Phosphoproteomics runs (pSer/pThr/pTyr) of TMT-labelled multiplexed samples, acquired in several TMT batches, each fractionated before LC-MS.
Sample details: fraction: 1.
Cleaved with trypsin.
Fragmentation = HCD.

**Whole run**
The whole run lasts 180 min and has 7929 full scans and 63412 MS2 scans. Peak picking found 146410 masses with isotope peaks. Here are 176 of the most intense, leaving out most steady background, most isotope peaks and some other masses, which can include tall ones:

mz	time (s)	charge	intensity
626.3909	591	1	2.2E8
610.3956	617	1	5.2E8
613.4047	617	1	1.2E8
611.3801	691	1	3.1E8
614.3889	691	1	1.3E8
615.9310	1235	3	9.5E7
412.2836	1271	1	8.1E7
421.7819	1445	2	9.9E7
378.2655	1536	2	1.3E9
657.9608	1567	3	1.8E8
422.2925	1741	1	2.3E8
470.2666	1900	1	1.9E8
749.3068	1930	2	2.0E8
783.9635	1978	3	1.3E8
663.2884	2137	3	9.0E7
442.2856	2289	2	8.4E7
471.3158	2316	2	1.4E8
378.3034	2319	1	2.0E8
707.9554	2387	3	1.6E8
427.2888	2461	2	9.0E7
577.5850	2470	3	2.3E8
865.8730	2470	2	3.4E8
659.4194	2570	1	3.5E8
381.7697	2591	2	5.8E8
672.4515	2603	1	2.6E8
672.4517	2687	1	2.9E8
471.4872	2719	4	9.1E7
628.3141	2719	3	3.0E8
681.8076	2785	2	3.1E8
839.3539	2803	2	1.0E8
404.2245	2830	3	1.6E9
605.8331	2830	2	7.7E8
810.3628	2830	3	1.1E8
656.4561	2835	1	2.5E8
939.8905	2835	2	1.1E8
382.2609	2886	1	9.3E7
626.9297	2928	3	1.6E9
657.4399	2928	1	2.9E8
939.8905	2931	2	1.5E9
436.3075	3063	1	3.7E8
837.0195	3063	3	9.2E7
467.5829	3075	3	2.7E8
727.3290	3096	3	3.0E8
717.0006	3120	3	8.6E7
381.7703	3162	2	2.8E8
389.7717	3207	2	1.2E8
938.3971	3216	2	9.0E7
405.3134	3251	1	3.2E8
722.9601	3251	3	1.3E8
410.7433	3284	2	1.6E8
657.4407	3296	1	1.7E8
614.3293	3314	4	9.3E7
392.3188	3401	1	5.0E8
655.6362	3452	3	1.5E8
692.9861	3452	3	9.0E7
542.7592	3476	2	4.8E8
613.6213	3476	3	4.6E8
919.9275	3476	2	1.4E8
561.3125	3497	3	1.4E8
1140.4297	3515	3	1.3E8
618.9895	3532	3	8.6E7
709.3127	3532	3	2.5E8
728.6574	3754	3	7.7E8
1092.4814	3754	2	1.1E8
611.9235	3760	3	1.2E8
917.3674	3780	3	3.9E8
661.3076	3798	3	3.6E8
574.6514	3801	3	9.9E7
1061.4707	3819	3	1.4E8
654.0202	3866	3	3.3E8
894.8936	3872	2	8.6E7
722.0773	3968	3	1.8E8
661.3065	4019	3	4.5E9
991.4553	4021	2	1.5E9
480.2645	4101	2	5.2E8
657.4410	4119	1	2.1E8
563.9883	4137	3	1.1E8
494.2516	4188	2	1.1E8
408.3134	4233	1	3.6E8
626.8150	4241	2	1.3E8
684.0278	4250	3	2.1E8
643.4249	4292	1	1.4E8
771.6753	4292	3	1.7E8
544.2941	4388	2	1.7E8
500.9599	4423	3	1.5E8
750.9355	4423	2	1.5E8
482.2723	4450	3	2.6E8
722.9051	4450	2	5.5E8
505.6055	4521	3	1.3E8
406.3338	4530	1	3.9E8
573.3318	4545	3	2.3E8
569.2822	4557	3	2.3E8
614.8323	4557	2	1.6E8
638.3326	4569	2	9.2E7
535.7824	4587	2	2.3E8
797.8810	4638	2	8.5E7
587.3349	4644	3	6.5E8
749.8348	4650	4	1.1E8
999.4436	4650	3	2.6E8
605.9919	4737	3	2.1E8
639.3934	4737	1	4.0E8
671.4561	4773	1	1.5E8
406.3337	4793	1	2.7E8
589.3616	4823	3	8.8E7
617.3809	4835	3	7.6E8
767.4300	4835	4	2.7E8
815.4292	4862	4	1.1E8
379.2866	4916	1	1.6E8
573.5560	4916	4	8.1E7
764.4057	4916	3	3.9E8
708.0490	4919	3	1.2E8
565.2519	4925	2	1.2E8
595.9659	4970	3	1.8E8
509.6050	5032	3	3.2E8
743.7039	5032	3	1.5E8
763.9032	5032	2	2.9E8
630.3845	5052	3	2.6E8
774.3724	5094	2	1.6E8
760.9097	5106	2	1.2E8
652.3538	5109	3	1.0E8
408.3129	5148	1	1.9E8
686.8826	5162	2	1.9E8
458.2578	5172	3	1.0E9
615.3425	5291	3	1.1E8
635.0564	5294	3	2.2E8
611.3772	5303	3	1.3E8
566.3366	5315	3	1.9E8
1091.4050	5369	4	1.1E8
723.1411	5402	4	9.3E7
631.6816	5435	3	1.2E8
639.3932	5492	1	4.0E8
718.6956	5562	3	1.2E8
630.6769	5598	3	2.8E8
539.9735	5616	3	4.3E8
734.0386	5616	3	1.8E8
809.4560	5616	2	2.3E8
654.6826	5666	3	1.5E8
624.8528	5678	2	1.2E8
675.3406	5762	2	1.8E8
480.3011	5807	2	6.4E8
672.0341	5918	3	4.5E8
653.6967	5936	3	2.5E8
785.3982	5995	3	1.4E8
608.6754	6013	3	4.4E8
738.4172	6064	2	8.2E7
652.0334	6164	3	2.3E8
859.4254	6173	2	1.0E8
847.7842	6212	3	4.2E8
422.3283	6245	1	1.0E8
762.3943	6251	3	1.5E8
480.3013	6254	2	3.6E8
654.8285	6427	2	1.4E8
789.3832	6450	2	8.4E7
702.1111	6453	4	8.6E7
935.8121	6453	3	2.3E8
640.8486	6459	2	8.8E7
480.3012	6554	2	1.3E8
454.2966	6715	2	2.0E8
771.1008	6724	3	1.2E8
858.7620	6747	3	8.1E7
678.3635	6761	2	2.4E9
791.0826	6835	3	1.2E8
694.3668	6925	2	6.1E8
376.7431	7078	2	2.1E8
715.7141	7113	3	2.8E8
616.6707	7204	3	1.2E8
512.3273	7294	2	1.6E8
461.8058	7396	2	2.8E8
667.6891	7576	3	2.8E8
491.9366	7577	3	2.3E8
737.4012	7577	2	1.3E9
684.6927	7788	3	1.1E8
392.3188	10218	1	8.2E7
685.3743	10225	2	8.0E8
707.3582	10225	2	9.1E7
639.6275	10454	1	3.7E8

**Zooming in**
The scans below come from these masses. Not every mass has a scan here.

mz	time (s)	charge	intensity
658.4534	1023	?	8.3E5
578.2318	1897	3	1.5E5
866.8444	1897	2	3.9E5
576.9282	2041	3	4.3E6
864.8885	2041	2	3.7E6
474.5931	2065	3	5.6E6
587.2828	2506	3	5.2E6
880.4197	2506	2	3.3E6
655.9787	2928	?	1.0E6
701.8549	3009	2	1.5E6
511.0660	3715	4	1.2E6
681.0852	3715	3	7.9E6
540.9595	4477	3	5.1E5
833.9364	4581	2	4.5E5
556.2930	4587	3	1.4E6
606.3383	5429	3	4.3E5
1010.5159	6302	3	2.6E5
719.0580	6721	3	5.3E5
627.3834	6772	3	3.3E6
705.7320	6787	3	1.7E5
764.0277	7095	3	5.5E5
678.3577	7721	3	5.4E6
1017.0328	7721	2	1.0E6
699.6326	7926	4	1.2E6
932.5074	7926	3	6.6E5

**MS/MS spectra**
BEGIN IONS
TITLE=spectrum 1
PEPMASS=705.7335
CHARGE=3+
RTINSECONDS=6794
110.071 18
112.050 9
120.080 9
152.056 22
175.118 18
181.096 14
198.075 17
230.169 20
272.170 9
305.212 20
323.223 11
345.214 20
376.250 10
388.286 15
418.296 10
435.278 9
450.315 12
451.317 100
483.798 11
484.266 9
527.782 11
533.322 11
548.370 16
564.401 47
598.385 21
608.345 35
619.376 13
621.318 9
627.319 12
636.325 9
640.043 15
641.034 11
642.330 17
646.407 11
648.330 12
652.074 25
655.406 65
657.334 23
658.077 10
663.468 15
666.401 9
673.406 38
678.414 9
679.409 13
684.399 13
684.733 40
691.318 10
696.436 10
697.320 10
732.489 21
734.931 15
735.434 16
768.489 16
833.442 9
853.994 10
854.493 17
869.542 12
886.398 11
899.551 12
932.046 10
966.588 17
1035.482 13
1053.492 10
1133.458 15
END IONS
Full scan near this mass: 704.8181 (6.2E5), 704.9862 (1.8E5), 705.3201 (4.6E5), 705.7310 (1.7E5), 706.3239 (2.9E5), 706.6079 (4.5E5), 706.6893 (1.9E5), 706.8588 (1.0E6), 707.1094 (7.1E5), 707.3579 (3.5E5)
Interpretation: (+304.21)-M(+15.99)ALVGLGVSHS(+79.97)VLK(+304.21) - almost certain, 99%
Ion assignments: 110.071 (imm(H)), 305.212 (intact tag), 435.278 (y5-H3PO4++), 451.317 (y1), 484.266 (y5++), 527.782 (y6++), 564.401 (y2), 663.468 (y3), 684.399 (precursor-CH4SO+++), 732.489 (y4-H3PO4), 735.434 (b4), 869.542 (y5-H3PO4)

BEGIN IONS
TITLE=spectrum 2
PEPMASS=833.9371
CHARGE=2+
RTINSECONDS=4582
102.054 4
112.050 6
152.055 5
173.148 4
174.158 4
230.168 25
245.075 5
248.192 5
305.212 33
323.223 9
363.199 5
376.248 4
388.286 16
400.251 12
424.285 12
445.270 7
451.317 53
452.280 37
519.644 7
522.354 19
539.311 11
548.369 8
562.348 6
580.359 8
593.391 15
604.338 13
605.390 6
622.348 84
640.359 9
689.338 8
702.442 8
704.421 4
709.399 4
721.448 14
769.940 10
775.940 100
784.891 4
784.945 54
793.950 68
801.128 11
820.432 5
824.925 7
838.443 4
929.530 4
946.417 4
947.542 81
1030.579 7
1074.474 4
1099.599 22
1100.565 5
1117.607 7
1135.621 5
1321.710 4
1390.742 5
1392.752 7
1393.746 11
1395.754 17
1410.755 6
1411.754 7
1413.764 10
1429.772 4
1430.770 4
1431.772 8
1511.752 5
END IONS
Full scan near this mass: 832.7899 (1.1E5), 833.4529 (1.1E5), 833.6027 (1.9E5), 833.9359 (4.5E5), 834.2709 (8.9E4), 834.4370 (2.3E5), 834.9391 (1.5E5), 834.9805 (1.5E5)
Interpretation: (+304.21)-FST(+79.97)PEQAAK(+304.21) - almost certain, 99%
Ion assignments: 102.054 (imm(E)), 305.212 (intact tag), 424.285 (a1), 451.317 (y1), 452.280 (b1), 522.354 (y2), 539.311 (b2), 593.391 (y3), 622.348 (b3-H3PO4), 704.421 (y4-NH3), 721.448 (y4), 784.945 (precursor-H3PO4++), 824.925 (precursor-H2O++), 929.530 (y6-H2O), 946.417 (b5), 947.542 (y6), 1030.579 (y7-H3PO4), 1074.474 (b6), 1117.607 (y8-H3PO4)

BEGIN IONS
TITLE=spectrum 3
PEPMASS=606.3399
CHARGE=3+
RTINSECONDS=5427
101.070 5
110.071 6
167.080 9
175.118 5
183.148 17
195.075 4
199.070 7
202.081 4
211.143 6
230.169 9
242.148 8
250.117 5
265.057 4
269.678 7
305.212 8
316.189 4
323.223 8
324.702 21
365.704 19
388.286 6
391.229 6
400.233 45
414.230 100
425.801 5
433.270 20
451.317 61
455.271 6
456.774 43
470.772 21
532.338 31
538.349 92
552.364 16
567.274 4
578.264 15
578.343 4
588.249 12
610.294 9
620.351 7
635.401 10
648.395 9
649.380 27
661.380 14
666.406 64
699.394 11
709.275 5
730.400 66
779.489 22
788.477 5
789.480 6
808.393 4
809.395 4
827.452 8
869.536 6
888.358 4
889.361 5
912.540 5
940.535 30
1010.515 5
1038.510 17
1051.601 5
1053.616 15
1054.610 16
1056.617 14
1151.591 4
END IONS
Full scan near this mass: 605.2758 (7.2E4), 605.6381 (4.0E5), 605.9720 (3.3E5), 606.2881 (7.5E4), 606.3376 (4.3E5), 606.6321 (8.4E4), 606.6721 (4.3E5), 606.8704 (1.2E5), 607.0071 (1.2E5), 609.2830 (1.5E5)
Interpretation: (+304.21)-QVES(+79.97)PLLQSK(+304.21) - almost certain, 99%
Ion assignments: 101.070 (imm(Q)), 183.148 (internal PL-CO), 211.143 (internal PL), 242.148 (internal LQ), 265.057 (internal S(+79.97)P), 269.678 (y2++), 305.212 (intact tag), 324.702 (y3-H2O++), 433.270 (b1), 451.317 (y1), 532.338 (b2), 538.349 (y2), 648.395 (y3-H2O), 649.380 (y3-NH3), 661.380 (b3), 666.406 (y3), 730.400 (b4-H3PO4), 779.489 (y4), 827.452 (b5-H3PO4), 940.535 (b6-H3PO4), 1010.515 (a6), 1038.510 (b6), 1053.616 (b7-H3PO4), 1054.610 (b7-H3PO4 isotope), 1151.591 (b7)

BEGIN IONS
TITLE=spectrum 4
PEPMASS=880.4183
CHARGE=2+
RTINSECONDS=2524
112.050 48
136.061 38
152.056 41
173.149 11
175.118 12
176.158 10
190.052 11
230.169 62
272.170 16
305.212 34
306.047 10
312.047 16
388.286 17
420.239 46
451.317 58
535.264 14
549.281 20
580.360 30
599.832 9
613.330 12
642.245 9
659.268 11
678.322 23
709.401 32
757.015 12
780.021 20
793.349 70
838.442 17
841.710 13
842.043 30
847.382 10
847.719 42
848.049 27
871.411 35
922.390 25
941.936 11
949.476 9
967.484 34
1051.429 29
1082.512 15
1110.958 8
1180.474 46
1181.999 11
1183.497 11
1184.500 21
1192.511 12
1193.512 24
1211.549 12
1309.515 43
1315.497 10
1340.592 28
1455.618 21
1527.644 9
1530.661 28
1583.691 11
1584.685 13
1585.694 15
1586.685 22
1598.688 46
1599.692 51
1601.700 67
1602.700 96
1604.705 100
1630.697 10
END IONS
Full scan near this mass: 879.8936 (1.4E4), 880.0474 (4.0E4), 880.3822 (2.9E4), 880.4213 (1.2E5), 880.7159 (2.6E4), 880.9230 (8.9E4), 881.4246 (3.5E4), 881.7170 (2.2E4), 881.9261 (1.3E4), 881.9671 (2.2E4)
Interpretation: (+304.21)-DDEEEEEEK(+304.21) - almost certain, 99%
Ion assignments: 305.212 (intact tag), 420.239 (b1), 451.317 (y1), 535.264 (b2), 580.360 (y2), 709.401 (y3), 793.349 (b4), 838.442 (y4), 871.411 (precursor-H2O++), 922.390 (b5), 949.476 (y5-H2O), 967.484 (y5), 1051.429 (b6), 1180.474 (b7), 1309.515 (b8), 1340.592 (y8)

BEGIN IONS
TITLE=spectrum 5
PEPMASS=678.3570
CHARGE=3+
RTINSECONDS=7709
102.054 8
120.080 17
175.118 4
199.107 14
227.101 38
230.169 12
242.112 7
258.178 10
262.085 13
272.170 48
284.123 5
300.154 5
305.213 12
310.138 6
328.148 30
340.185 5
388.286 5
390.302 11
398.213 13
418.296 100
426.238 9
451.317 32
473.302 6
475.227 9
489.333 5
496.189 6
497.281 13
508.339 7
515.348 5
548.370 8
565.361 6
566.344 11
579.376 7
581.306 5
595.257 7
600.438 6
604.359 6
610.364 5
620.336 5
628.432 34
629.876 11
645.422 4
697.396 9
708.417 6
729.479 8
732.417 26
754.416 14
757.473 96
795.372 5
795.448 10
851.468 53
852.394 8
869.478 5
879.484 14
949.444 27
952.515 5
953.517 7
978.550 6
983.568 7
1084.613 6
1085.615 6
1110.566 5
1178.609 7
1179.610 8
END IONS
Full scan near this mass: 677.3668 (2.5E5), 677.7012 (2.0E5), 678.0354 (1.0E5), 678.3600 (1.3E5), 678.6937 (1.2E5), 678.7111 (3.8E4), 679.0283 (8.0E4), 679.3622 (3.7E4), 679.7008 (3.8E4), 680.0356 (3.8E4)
Interpretation: (+304.21)-LPLEPETPGSLVGS(+79.97)PR - almost certain, 99%
Ion assignments: 102.054 (imm(E)), 175.118 (y1), 199.107 (internal TP), 227.101 (internal EP), 242.112 (internal PGS), 272.170 (y2), 305.213 (intact tag), 310.138 (internal PET-H2O), 328.148 (internal PET), 340.185 (internal PLE), 390.302 (a1), 398.213 (y4-H3PO4), 418.296 (b1), 426.238 (y9-H3PO4++), 475.227 (y9++), 496.189 (y4), 497.281 (y5-H3PO4), 515.348 (b2), 595.257 (y5), 600.438 (a3), 610.364 (y6-H3PO4), 628.432 (b3), 697.396 (y7-H3PO4), 729.479 (a4), 754.416 (y8-H3PO4), 757.473 (b4), 795.372 (y7), 851.468 (y9-H3PO4), 852.394 (y8), 949.444 (y9), 952.515 (y10-H3PO4), 983.568 (b6), 1084.613 (b7), 1085.615 (b7 isotope), 1178.609 (y12-H3PO4), 1179.610 (y12-H3PO4 isotope)

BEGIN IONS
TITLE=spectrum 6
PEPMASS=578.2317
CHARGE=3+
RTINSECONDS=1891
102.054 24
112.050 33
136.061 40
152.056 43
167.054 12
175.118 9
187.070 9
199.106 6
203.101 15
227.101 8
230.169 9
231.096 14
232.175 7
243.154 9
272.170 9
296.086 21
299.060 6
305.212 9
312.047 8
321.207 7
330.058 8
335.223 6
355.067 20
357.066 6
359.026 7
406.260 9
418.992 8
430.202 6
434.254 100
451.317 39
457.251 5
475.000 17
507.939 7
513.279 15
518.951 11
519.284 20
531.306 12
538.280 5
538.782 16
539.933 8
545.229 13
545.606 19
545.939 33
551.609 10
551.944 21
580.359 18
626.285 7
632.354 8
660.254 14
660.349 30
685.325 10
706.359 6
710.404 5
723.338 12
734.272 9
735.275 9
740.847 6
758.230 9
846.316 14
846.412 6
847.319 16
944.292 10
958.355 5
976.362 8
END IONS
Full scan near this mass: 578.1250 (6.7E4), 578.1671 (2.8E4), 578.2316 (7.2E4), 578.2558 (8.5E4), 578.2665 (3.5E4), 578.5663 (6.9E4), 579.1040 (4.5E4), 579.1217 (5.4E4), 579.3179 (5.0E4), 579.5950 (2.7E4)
Interpretation: (+304.21)-EPEEGEDDRDS(+79.97)A - almost certain, 99%
Ion assignments: 102.054 (imm(E)), 305.212 (intact tag), 406.260 (a1), 430.202 (y4-H3PO4), 434.254 (b1), 531.306 (b2), 545.229 (y5-H3PO4), 632.354 (a3), 660.254 (y6-H3PO4), 660.349 (b3), 758.230 (y6), 846.316 (y8-H3PO4), 846.412 (b5), 944.292 (y8)

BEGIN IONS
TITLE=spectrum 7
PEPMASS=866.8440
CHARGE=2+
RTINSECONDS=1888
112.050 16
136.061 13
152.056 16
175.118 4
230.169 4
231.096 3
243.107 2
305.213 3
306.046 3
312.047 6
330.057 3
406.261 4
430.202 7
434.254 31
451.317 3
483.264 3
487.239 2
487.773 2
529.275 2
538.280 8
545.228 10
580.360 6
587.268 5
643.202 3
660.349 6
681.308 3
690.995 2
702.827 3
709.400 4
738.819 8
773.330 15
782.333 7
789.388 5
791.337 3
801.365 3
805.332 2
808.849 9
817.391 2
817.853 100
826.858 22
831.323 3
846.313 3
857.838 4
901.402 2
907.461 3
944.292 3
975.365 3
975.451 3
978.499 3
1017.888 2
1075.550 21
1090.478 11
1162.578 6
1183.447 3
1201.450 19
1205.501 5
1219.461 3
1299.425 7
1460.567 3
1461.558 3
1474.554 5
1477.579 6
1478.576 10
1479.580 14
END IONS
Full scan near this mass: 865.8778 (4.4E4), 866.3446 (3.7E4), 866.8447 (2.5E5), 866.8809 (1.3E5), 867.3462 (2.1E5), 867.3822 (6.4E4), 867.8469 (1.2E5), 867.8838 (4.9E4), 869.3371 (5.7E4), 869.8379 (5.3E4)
The same neutral mass as scan 6, in a different charge state and at about the same time. The peaks in common include scan 6's b1, b3 and y8.
Interpretation: (+304.21)-EPEEGEDDRDS(+79.97)A - almost certain, 99%
Ion assignments: 305.213 (intact tag), 406.261 (a1), 430.202 (y4-H3PO4), 434.254 (b1), 545.228 (y5-H3PO4), 643.202 (y5), 660.349 (b3), 681.308 (b9++), 738.819 (b10++), 773.330 (b11-H3PO4++), 789.388 (b4), 817.853 (precursor-H3PO4++), 846.313 (y8-H3PO4), 857.838 (precursor-H2O++), 944.292 (y8), 975.365 (y9-H3PO4), 975.451 (b6), 1090.478 (b7), 1201.450 (y11-H3PO4), 1205.501 (b8), 1299.425 (y11)

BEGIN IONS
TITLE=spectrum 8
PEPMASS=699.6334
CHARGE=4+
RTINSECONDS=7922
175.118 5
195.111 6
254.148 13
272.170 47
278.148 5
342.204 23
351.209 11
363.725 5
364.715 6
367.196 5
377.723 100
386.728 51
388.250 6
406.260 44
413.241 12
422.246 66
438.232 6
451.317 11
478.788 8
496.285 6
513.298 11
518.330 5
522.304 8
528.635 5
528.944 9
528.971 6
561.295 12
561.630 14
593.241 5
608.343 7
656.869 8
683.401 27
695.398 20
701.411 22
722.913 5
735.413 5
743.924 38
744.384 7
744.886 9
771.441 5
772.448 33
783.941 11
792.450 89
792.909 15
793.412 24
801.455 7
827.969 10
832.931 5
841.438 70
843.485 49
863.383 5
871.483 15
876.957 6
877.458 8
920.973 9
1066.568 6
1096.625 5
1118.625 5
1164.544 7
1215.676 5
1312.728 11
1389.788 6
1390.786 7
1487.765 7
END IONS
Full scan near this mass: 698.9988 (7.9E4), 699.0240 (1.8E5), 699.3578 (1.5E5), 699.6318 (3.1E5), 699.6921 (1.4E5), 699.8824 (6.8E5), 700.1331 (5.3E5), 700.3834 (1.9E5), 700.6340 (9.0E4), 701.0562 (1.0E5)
Interpretation: (+304.21)-TPPTAALSAPPPLISTLGGRPGS(+79.97)PR - highly likely, 95%
Ion assignments: 175.118 (y1), 195.111 (internal PP), 272.170 (y2), 367.196 (internal PPTA), 406.260 (b1), 438.232 (internal PPTAA), 518.330 (internal PPPLI), 528.944 (y15+++), 561.295 (y16+++), 561.630 (y16+++ isotope), 593.241 (y5), 683.401 (b4-H2O), 695.398 (y14-H3PO4++), 701.411 (b4), 743.924 (y15-H3PO4++), 744.384 (y14++), 744.886 (y14++ isotope), 772.448 (b5), 792.450 (y16-H3PO4++), 792.909 (y15++), 793.412 (y15++ isotope), 827.969 (y17-H3PO4++), 832.931 (y16-NH3++), 841.438 (y16++), 843.485 (b6), 863.383 (y8), 871.483 (y18-H3PO4++), 876.957 (y17++), 877.458 (y17++ isotope), 1066.568 (y11-H3PO4), 1096.625 (b9-H2O), 1164.544 (y11), 1389.788 (y14-H3PO4), 1390.786 (y14-H3PO4 isotope), 1487.765 (y14)

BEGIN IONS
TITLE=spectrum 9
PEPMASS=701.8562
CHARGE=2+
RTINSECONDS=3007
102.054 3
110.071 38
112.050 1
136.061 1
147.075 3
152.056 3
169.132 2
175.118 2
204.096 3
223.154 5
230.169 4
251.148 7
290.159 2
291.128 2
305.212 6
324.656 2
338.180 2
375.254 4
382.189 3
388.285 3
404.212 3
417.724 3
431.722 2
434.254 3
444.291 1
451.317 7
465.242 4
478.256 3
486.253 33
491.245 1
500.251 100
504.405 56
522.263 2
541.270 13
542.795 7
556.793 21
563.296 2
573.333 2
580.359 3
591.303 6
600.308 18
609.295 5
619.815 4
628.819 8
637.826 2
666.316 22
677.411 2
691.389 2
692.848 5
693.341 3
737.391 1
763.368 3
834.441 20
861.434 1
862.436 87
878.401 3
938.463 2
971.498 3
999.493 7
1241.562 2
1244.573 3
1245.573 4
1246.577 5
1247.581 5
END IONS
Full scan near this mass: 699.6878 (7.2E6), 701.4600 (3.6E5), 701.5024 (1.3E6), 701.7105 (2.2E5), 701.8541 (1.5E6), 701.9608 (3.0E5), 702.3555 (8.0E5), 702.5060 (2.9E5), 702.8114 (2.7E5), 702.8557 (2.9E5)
Interpretation: (+304.21)-C(+57.02)GSGPVHISGQ - almost certain, 99%
Ion assignments: 110.071 (imm(H)), 147.075 (y1), 204.096 (y2), 223.154 (internal HI-CO), 251.148 (internal HI), 291.128 (y3), 305.212 (intact tag), 338.180 (internal HIS), 404.212 (y4), 465.242 (b1), 491.245 (b7-H2O++), 500.251 (b7++), 522.263 (b2), 541.270 (y5), 556.793 (b8++), 591.303 (b9-H2O++), 600.308 (b9++), 609.295 (b3), 619.815 (b10-H2O++), 628.819 (b10++), 666.316 (b4), 692.848 (precursor-H2O++), 693.341 (precursor-NH3++), 737.391 (y7), 763.368 (b5), 834.441 (a6), 862.436 (b6), 938.463 (y10), 971.498 (a7), 999.493 (b7)

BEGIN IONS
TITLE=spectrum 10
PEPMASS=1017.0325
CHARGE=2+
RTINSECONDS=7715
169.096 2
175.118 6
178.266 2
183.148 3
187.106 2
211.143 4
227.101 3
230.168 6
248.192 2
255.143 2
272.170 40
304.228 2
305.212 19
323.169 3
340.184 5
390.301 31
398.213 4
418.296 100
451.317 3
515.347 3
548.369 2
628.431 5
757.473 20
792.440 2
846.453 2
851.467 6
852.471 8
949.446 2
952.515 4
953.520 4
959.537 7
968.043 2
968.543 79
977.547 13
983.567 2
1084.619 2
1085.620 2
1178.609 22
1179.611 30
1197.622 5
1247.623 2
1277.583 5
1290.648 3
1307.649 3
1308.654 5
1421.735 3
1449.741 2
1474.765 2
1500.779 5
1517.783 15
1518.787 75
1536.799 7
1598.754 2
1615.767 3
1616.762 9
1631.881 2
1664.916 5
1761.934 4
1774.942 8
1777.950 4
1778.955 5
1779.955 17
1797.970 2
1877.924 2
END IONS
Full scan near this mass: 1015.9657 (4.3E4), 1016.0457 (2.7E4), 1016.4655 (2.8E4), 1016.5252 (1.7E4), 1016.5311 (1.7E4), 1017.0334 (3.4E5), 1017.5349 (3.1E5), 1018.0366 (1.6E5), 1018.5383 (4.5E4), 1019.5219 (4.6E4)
Same neutral mass as scan 5, in a different charge state and at about the same time. Shared peaks include that scan's b2, b3, b4, b6, b7, y1, y2 and y9.
Interpretation: (+304.21)-LPLEPETPGSLVGS(+79.97)PR - highly likely, 95%
Ion assignments: 175.118 (y1), 183.148 (internal PL-CO), 211.143 (internal PL), 227.101 (internal EP), 255.143 (y2-NH3), 272.170 (y2), 305.212 (intact tag), 340.184 (internal PLE), 390.301 (a1), 398.213 (y4-H3PO4), 418.296 (b1), 515.347 (b2), 628.431 (b3), 757.473 (b4), 851.467 (y9-H3PO4), 949.446 (y9), 952.515 (y10-H3PO4), 953.520 (y10-H3PO4 isotope), 968.043 (precursor-H3PO4++), 983.567 (b6), 1084.619 (b7), 1085.620 (b7 isotope), 1178.609 (y12-H3PO4), 1179.611 (y12-H3PO4 isotope), 1307.649 (y13-H3PO4), 1517.783 (y15-H3PO4), 1615.767 (y15)

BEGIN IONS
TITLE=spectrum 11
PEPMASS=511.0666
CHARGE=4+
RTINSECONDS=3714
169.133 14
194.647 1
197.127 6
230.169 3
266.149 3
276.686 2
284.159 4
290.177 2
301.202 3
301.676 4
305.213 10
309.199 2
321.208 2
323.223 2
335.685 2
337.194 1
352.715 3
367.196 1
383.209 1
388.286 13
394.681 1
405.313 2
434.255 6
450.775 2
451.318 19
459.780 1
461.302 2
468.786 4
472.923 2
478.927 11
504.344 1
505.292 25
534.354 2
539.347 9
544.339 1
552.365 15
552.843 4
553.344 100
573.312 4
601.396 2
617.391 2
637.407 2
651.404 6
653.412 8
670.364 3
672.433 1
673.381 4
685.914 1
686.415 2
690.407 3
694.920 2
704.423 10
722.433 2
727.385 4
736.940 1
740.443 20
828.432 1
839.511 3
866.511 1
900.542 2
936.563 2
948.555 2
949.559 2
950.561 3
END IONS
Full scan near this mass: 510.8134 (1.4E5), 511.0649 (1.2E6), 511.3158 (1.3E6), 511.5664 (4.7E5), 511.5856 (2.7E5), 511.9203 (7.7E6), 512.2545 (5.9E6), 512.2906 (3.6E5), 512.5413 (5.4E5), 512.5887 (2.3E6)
Interpretation: (+304.21)-EAPAK(+304.21)PVSTTK(+304.21) - almost certain, 99%
Ion assignments: 169.133 (internal PV-CO), 197.127 (internal PV), 266.149 (internal PVS-H2O), 276.686 (y2++), 284.159 (internal PVS), 305.213 (intact tag), 434.255 (b1), 451.318 (y1), 459.780 (y6-H2O++), 468.786 (y6++), 504.344 (internal AK(+304.21)), 505.292 (b2), 534.354 (y2-H2O), 544.339 (b5-H2O++), 552.365 (y2), 553.344 (b5++), 601.396 (internal PAK(+304.21)), 651.404 (b7++), 653.412 (y3), 672.433 (internal APAK(+304.21)), 673.381 (b4), 685.914 (b8-H2O++), 686.415 (b8-H2O++ isotope), 694.920 (b8++), 722.433 (y4-H2O), 740.443 (y4), 839.511 (y5), 936.563 (y6)

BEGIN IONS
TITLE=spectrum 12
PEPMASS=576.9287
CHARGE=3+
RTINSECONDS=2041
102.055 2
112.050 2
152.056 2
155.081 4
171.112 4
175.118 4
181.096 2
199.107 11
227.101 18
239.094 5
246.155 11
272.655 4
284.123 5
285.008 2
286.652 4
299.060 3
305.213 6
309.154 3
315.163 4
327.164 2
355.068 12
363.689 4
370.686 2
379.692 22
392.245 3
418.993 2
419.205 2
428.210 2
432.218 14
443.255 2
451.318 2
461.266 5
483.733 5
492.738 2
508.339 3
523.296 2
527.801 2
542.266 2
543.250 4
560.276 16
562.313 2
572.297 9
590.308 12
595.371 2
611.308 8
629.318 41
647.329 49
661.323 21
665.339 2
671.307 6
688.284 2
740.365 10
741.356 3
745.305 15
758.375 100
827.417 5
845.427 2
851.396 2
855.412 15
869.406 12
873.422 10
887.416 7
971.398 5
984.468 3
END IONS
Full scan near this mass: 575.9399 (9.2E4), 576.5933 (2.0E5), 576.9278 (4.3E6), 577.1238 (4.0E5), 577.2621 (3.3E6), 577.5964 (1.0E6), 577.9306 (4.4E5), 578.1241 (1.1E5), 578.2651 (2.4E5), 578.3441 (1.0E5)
Interpretation: (+304.21)-SS(+79.97)EGPEPTQGEAR - highly likely, 95%
Ion assignments: 102.055 (imm(E)), 155.081 (internal GP), 171.112 (internal PT-CO), 175.118 (y1), 181.096 (internal PT-H2O), 199.107 (internal PT), 227.101 (internal PE), 246.155 (y2), 284.123 (internal EGP), 305.213 (intact tag), 309.154 (internal PTQ-H2O), 327.164 (internal PTQ), 370.686 (y7-H2O++), 379.692 (y7++), 392.245 (b1), 432.218 (y4), 461.266 (b2-H3PO4), 483.733 (y9-H2O++), 492.738 (y9++), 542.266 (y5-H2O), 543.250 (y5-NH3), 560.276 (y5), 590.308 (b3-H3PO4), 647.329 (b4-H3PO4), 661.323 (y6), 688.284 (b3), 740.365 (y7-H2O), 741.356 (y7-NH3), 745.305 (b4), 758.375 (y7), 869.406 (y8-H2O), 873.422 (b6-H3PO4), 887.416 (y8), 971.398 (b6), 984.468 (y9)

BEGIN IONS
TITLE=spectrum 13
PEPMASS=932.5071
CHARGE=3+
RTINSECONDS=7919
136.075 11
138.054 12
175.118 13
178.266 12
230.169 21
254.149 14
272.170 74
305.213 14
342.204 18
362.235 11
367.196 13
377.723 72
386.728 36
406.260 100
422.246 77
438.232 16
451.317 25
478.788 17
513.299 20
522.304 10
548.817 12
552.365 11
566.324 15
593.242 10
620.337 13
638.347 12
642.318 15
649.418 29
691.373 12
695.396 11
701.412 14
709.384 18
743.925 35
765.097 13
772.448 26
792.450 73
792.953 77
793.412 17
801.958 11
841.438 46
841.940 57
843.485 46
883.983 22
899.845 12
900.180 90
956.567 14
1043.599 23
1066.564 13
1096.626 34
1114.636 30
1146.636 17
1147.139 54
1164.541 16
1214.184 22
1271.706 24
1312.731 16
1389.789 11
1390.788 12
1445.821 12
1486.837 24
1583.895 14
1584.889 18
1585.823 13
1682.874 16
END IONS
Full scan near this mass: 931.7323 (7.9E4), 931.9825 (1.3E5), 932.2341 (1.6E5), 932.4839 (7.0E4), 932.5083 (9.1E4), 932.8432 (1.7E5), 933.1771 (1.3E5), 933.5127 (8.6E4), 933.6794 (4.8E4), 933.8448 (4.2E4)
Same neutral mass as scan 8, in a different charge state and at about the same time. The peaks in common include scan 8's b4, b5, b6, y1, y2, y5, y11 and y16++.
Interpretation: (+304.21)-TPPTAALSAPPPLISTLGGRPGS(+79.97)PR - highly likely, 95%
Ion assignments: 175.118 (y1), 272.170 (y2), 305.213 (intact tag), 367.196 (internal PPTA), 406.260 (b1), 438.232 (internal PPTAA), 593.242 (y5), 695.396 (y14-H3PO4++), 701.412 (b4), 743.925 (y15-H3PO4++), 772.448 (b5), 792.450 (y16-H3PO4++), 792.953 (y16-H3PO4++ isotope), 841.438 (y16++), 841.940 (y16++ isotope), 843.485 (b6), 899.845 (precursor-H3PO4+++), 956.567 (b7), 1043.599 (b8), 1066.564 (y11-H3PO4), 1096.626 (b9-H2O), 1114.636 (b9), 1146.636 (y24-H3PO4++), 1164.541 (y11), 1389.789 (y14-H3PO4), 1390.788 (y14-H3PO4 isotope), 1486.837 (y15-H3PO4), 1583.895 (y16-H3PO4), 1584.889 (y16-H3PO4 isotope)

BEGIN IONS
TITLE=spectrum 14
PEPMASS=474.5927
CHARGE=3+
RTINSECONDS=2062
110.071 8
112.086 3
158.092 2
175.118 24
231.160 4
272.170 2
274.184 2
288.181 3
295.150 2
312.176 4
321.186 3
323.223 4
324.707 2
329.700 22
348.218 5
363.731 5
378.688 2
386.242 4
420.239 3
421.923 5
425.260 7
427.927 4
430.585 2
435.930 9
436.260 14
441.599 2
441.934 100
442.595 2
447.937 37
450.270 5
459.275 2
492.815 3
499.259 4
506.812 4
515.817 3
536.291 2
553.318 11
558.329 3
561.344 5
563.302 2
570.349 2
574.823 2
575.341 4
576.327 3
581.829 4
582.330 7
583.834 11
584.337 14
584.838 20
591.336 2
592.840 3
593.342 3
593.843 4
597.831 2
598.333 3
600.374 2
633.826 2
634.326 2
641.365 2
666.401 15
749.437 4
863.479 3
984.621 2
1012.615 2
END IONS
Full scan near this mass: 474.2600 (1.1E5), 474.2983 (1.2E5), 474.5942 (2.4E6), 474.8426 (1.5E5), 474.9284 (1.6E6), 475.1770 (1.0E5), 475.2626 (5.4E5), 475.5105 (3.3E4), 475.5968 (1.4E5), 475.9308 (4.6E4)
Interpretation: (+304.21)-RNT(+79.97)LQLHR - almost certain, 99%
Ion assignments: 110.071 (imm(H)), 112.086 (imm(R-NH3)), 158.092 (y1-NH3), 175.118 (y1), 231.160 (b1++), 288.181 (b2++), 295.150 (y2-NH3), 312.176 (y2), 329.700 (b3-H3PO4++), 378.688 (b3++), 386.242 (b4-H3PO4++), 425.260 (y3), 441.934 (precursor-H3PO4+++), 450.270 (b5-H3PO4++), 499.259 (b5++), 506.812 (b6-H3PO4++), 536.291 (y4-NH3), 553.318 (y4), 558.329 (b2-NH3), 575.341 (b7-H3PO4++), 666.401 (y5), 749.437 (y6-H3PO4), 863.479 (y7-H3PO4), 1012.615 (b6-H3PO4)

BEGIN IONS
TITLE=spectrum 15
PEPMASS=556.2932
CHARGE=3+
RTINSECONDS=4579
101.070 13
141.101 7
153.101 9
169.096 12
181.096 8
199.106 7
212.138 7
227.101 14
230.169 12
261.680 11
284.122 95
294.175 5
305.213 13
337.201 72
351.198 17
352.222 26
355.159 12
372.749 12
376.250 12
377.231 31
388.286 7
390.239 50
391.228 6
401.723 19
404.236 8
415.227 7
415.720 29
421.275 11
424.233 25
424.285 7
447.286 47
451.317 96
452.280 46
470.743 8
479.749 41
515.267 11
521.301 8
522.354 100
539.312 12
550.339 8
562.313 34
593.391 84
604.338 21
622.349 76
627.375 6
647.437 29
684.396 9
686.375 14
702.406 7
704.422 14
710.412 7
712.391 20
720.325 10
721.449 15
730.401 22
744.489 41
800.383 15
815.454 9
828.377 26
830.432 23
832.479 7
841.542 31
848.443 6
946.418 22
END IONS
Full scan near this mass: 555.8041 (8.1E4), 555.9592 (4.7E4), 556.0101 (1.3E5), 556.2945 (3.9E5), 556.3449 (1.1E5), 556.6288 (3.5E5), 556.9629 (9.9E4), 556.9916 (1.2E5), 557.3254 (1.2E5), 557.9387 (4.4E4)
The same neutral mass as scan 2, at another charge and at about the same time. Recurring here: scan 2's b1, b2, b5, y1, y2, y3 and y4.
Interpretation: (+304.21)-FST(+79.97)PEQAAK(+304.21) - almost certain, 98%
Ion assignments: 101.070 (imm(Q)), 261.680 (y2++), 305.213 (intact tag), 355.159 (internal PEQ), 424.285 (a1), 451.317 (y1), 452.280 (b1), 521.301 (b2-H2O), 522.354 (y2), 539.312 (b2), 593.391 (y3), 622.349 (b3-H3PO4), 704.422 (y4-NH3), 720.325 (b3), 721.449 (y4), 832.479 (y5-H2O), 848.443 (b5-H3PO4), 946.418 (b5)

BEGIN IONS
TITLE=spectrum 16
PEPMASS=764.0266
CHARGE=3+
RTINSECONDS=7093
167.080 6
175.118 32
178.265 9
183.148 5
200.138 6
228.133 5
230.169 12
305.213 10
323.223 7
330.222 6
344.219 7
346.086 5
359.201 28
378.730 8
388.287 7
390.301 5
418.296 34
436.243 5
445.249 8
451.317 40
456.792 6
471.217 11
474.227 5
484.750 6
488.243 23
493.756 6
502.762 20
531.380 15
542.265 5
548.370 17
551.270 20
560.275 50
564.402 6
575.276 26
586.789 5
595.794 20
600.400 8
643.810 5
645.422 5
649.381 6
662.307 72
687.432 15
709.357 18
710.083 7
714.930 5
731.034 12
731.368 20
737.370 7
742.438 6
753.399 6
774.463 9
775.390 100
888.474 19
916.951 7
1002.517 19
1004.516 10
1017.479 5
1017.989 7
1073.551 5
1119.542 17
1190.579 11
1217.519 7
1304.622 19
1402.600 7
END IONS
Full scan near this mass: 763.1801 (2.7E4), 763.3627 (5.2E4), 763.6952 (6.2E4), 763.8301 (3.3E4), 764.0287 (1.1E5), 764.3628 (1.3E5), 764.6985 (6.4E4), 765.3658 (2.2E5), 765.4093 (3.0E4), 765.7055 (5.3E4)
Interpretation: (+304.21)-LLS(+79.97)SSDDDANILSSPTDR - more likely than not, 65% / (+304.21)-LLSS(+79.97)SDDDANILSSPTDR - less likely, 30%
Ion assignments (best match): 175.118 (y1), 200.138 (internal NI-CO), 228.133 (internal NI), 305.213 (intact tag), 346.086 (internal DDD), 390.301 (a1), 418.296 (b1), 471.217 (y4-NH3), 488.243 (y4), 531.380 (b2), 575.276 (y5), 600.400 (b3-H3PO4), 662.307 (y6), 687.432 (b4-H3PO4), 731.368 (precursor-H3PO4+++), 774.463 (b5-H3PO4), 775.390 (y7), 888.474 (y8), 1002.517 (y9), 1004.516 (b7-H3PO4), 1073.551 (y10), 1119.542 (b8-H3PO4), 1190.579 (b9-H3PO4), 1217.519 (b8), 1304.622 (b10-H3PO4), 1402.600 (b10)

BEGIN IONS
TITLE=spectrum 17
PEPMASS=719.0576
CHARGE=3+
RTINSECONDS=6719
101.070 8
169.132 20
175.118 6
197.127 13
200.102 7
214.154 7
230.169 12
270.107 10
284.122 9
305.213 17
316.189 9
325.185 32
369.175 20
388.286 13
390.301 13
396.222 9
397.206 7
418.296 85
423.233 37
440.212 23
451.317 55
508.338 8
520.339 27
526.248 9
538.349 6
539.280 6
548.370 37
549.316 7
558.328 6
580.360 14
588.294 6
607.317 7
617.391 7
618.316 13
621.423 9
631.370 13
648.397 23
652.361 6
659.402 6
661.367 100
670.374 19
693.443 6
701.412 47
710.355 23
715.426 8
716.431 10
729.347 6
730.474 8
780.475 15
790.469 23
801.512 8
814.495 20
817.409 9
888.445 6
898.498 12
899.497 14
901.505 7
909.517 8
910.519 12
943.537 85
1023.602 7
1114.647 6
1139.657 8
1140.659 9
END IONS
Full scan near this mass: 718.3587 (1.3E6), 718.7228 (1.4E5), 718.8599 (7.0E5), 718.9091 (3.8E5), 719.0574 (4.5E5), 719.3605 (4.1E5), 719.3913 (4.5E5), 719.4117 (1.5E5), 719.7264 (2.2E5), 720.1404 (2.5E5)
Interpretation: (+304.21)-LPGELEPVQAAQS(+79.97)K(+304.21) - almost certain, 99%
Ion assignments: 101.070 (imm(Q)), 284.122 (internal PGE), 305.213 (intact tag), 325.185 (internal PVQ), 390.301 (a1), 396.222 (internal PVQA), 397.206 (internal PGEL), 418.296 (b1), 451.317 (y1), 520.339 (y2-H3PO4), 526.248 (internal PGELE), 618.316 (y2), 648.397 (y3-H3PO4), 701.412 (b4), 729.347 (y3-NH3), 790.469 (y5-H3PO4), 814.495 (b5), 817.409 (y4), 888.445 (y5), 943.537 (b6), 1114.647 (y8-H3PO4), 1139.657 (b8), 1140.659 (b8 isotope)

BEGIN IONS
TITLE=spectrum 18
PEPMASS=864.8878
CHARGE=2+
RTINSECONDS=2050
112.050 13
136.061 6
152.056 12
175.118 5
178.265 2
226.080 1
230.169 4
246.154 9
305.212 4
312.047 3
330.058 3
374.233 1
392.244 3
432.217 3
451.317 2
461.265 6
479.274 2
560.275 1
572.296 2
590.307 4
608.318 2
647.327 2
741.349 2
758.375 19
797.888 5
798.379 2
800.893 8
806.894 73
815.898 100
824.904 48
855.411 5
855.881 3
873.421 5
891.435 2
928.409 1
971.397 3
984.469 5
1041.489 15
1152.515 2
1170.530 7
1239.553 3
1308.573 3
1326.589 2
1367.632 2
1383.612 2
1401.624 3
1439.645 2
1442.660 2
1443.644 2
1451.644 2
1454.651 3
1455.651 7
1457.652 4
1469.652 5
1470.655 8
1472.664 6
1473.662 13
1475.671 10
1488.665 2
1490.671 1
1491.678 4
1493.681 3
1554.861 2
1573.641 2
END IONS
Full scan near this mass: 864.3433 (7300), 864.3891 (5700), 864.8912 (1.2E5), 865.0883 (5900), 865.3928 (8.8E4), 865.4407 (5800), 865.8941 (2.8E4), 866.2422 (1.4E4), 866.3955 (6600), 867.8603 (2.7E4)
Same neutral mass as scan 12, in a different charge state and at about the same time. Shared peaks include that scan's b1, b6, y1, y2, y4, y5, y7 and y9.
Interpretation: (+304.21)-SS(+79.97)EGPEPTQGEAR - highly likely, 95%
Ion assignments: 175.118 (y1), 246.154 (y2), 305.212 (intact tag), 392.244 (b1), 432.217 (y4), 461.265 (b2-H3PO4), 560.275 (y5), 590.307 (b3-H3PO4), 647.327 (b4-H3PO4), 741.349 (y7-NH3), 758.375 (y7), 815.898 (precursor-H3PO4++), 855.881 (precursor-H2O++), 873.421 (b6-H3PO4), 971.397 (b6), 984.469 (y9), 1041.489 (y10), 1152.515 (y11-H2O), 1170.530 (y11), 1239.553 (y12-H3PO4)

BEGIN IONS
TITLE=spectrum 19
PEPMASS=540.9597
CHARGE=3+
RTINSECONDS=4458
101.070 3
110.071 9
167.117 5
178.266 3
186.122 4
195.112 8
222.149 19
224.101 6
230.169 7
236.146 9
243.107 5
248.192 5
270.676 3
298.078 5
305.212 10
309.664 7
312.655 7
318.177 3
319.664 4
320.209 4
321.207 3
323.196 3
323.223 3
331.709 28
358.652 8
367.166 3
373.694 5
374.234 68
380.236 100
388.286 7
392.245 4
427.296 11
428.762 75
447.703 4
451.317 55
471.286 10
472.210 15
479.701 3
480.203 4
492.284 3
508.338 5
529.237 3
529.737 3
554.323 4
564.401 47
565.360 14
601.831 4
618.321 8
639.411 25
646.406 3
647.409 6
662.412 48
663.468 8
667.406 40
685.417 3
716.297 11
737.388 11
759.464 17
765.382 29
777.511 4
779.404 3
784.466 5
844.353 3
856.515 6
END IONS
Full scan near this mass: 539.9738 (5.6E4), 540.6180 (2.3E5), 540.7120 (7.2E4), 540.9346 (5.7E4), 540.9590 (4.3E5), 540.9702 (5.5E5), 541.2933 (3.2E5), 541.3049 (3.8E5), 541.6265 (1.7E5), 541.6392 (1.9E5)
Interpretation: (+304.21)-S(+79.97)PM(+15.99)QNVLK(+304.21) - almost certain, 99%
Ion assignments: 101.070 (imm(Q)), 305.212 (intact tag), 451.317 (y1), 471.286 (b2-H3PO4), 472.210 (b1), 564.401 (y2), 618.321 (b3-H3PO4), 663.468 (y3), 716.297 (b3), 777.511 (y4), 844.353 (b4)

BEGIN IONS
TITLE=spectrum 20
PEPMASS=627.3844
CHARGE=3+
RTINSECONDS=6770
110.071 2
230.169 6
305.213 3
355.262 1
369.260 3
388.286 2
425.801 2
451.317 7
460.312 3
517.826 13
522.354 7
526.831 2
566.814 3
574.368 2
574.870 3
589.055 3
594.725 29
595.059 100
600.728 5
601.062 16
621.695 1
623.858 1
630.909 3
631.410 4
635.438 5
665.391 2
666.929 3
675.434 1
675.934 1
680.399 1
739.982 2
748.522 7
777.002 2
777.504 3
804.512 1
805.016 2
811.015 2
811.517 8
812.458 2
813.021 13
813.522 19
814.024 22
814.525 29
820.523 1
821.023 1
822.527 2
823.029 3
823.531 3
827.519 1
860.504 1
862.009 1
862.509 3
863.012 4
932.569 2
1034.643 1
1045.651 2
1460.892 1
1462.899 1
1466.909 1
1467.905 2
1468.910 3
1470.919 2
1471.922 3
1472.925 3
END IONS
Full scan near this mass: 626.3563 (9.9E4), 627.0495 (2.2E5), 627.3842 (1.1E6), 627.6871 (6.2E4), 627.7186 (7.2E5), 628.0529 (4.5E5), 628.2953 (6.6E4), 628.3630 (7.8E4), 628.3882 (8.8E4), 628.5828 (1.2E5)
Interpretation: (+304.21)-K(+304.21)IS(+79.97)DILAK(+304.21) - almost certain, 99%
Ion assignments: 305.213 (intact tag), 369.260 (b1++), 425.801 (b2++), 451.317 (y1), 460.312 (b3-H3PO4++), 517.826 (b4-H3PO4++), 522.354 (y2), 566.814 (b4++), 574.368 (b5-H3PO4++), 594.725 (precursor-H3PO4+++), 630.909 (b6-H3PO4++), 631.410 (b6-H3PO4++ isotope), 635.438 (y3), 748.522 (y4), 932.569 (y6-H3PO4), 1034.643 (b4-H3PO4), 1045.651 (y7-H3PO4)

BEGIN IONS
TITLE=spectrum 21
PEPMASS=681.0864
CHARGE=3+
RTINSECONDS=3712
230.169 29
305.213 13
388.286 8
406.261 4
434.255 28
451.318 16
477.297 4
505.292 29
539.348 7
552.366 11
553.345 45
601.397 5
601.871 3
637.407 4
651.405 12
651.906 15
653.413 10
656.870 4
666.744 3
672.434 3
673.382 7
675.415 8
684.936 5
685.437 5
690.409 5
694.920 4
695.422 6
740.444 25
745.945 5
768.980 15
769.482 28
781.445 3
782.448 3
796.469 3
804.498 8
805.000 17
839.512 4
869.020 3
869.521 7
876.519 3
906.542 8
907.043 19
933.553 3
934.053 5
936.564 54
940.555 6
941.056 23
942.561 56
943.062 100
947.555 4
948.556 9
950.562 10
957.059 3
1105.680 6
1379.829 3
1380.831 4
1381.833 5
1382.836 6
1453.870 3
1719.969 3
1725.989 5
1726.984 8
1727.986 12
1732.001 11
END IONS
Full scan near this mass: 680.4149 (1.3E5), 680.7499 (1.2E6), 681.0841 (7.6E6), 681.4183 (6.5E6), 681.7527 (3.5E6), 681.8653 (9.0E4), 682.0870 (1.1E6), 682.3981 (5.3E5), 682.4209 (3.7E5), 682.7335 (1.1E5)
The same neutral mass as scan 11, at another charge and at about the same time. Recurring here: scan 11's b7++, b8++, y1, y2, y3, y4, y5 and y6.
Interpretation: (+304.21)-EAPAK(+304.21)PVSTTK(+304.21) - almost certain, 99%
Ion assignments: 305.213 (intact tag), 406.261 (a1), 434.255 (b1), 451.318 (y1), 477.297 (a2), 505.292 (b2), 552.366 (y2), 553.345 (b5++), 601.397 (internal PAK(+304.21)), 601.871 (b6++), 651.405 (b7++), 651.906 (b7++ isotope), 653.413 (y3), 672.434 (internal APAK(+304.21)), 673.382 (b4), 675.415 (precursor-NH3+++), 684.936 (y7++), 685.437 (y7++ isotope), 694.920 (b8++), 695.422 (b8++ isotope), 740.444 (y4), 768.980 (y9++), 769.482 (y9++ isotope), 804.498 (y10++), 839.512 (y5), 936.564 (y6), 1105.680 (b5)

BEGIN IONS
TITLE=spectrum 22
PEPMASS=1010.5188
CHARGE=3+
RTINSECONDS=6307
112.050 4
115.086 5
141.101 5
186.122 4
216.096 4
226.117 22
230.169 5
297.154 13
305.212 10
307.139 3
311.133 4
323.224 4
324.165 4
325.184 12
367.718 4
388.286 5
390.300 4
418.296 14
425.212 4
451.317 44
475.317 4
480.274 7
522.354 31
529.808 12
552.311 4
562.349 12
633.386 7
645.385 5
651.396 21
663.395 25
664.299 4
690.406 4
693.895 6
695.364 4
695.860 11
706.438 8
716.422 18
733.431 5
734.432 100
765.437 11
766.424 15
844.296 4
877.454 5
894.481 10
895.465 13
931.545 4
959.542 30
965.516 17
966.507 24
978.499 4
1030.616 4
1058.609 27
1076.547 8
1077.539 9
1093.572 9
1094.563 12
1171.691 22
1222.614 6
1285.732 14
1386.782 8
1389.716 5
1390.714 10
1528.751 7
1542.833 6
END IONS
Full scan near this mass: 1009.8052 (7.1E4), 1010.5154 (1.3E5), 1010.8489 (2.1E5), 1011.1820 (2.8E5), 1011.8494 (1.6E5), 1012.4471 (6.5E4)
Interpretation: (+304.21)-LGSTAPQVLNTSS(+79.97)PAQQAENEAK(+304.21) - highly likely, 85% / (+304.21)-LGSTAPQVLNTS(+79.97)SPAQQAENEAK(+304.21) - less likely, 15%
Ion assignments (best match): 216.096 (internal NT), 226.117 (internal PQ), 297.154 (internal APQ), 305.212 (intact tag), 325.184 (internal PQV), 390.300 (a1), 418.296 (b1), 425.212 (internal PAQQ), 451.317 (y1), 475.317 (b2), 522.354 (y2), 552.311 (internal PQVLN), 562.349 (b3), 633.386 (y3-H2O), 645.385 (b4-H2O), 651.396 (y3), 663.395 (b4), 695.364 (y10++), 706.438 (a5), 716.422 (b5-H2O), 734.432 (b5), 765.437 (y4), 877.454 (y5-NH3), 894.481 (y5), 931.545 (a7), 959.542 (b7), 965.516 (y6), 1030.616 (a8), 1058.609 (b8), 1076.547 (y7-NH3), 1093.572 (y7), 1171.691 (b9), 1285.732 (b10), 1386.782 (b11), 1389.716 (y10), 1542.833 (b13-H3PO4)

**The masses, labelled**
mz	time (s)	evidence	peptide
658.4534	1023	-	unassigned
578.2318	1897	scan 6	(+304.21)-EPEEGEDDRDS(+79.97)A
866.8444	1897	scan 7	(+304.21)-EPEEGEDDRDS(+79.97)A
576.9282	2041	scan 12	(+304.21)-SS(+79.97)EGPEPTQGEAR
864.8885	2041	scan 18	(+304.21)-SS(+79.97)EGPEPTQGEAR
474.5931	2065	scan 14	(+304.21)-RNT(+79.97)LQLHR
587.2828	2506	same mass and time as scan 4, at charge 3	(+304.21)-DDEEEEEEK(+304.21)
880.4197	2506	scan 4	(+304.21)-DDEEEEEEK(+304.21)
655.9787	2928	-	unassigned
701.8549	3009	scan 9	(+304.21)-C(+57.02)GSGPVHISGQ
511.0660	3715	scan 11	(+304.21)-EAPAK(+304.21)PVSTTK(+304.21)
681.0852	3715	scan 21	(+304.21)-EAPAK(+304.21)PVSTTK(+304.21)
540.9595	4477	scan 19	(+304.21)-S(+79.97)PM(+15.99)QNVLK(+304.21)
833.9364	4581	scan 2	(+304.21)-FST(+79.97)PEQAAK(+304.21)
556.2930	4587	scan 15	(+304.21)-FST(+79.97)PEQAAK(+304.21)
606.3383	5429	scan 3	(+304.21)-QVES(+79.97)PLLQSK(+304.21)
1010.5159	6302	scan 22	(+304.21)-LGSTAPQVLNTSS(+79.97)PAQQAENEAK(+304.21) (site uncertain)
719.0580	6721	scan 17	(+304.21)-LPGELEPVQAAQS(+79.97)K(+304.21)
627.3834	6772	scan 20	(+304.21)-K(+304.21)IS(+79.97)DILAK(+304.21)
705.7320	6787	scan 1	(+304.21)-M(+15.99)ALVGLGVSHS(+79.97)VLK(+304.21)
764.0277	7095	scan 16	(+304.21)-LLS(+79.97)SSDDDANILSSPTDR (site uncertain)
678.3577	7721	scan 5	(+304.21)-LPLEPETPGSLVGS(+79.97)PR
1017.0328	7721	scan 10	(+304.21)-LPLEPETPGSLVGS(+79.97)PR
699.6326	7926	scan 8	(+304.21)-TPPTAALSAPPPLISTLGGRPGS(+79.97)PR
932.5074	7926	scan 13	(+304.21)-TPPTAALSAPPPLISTLGGRPGS(+79.97)PR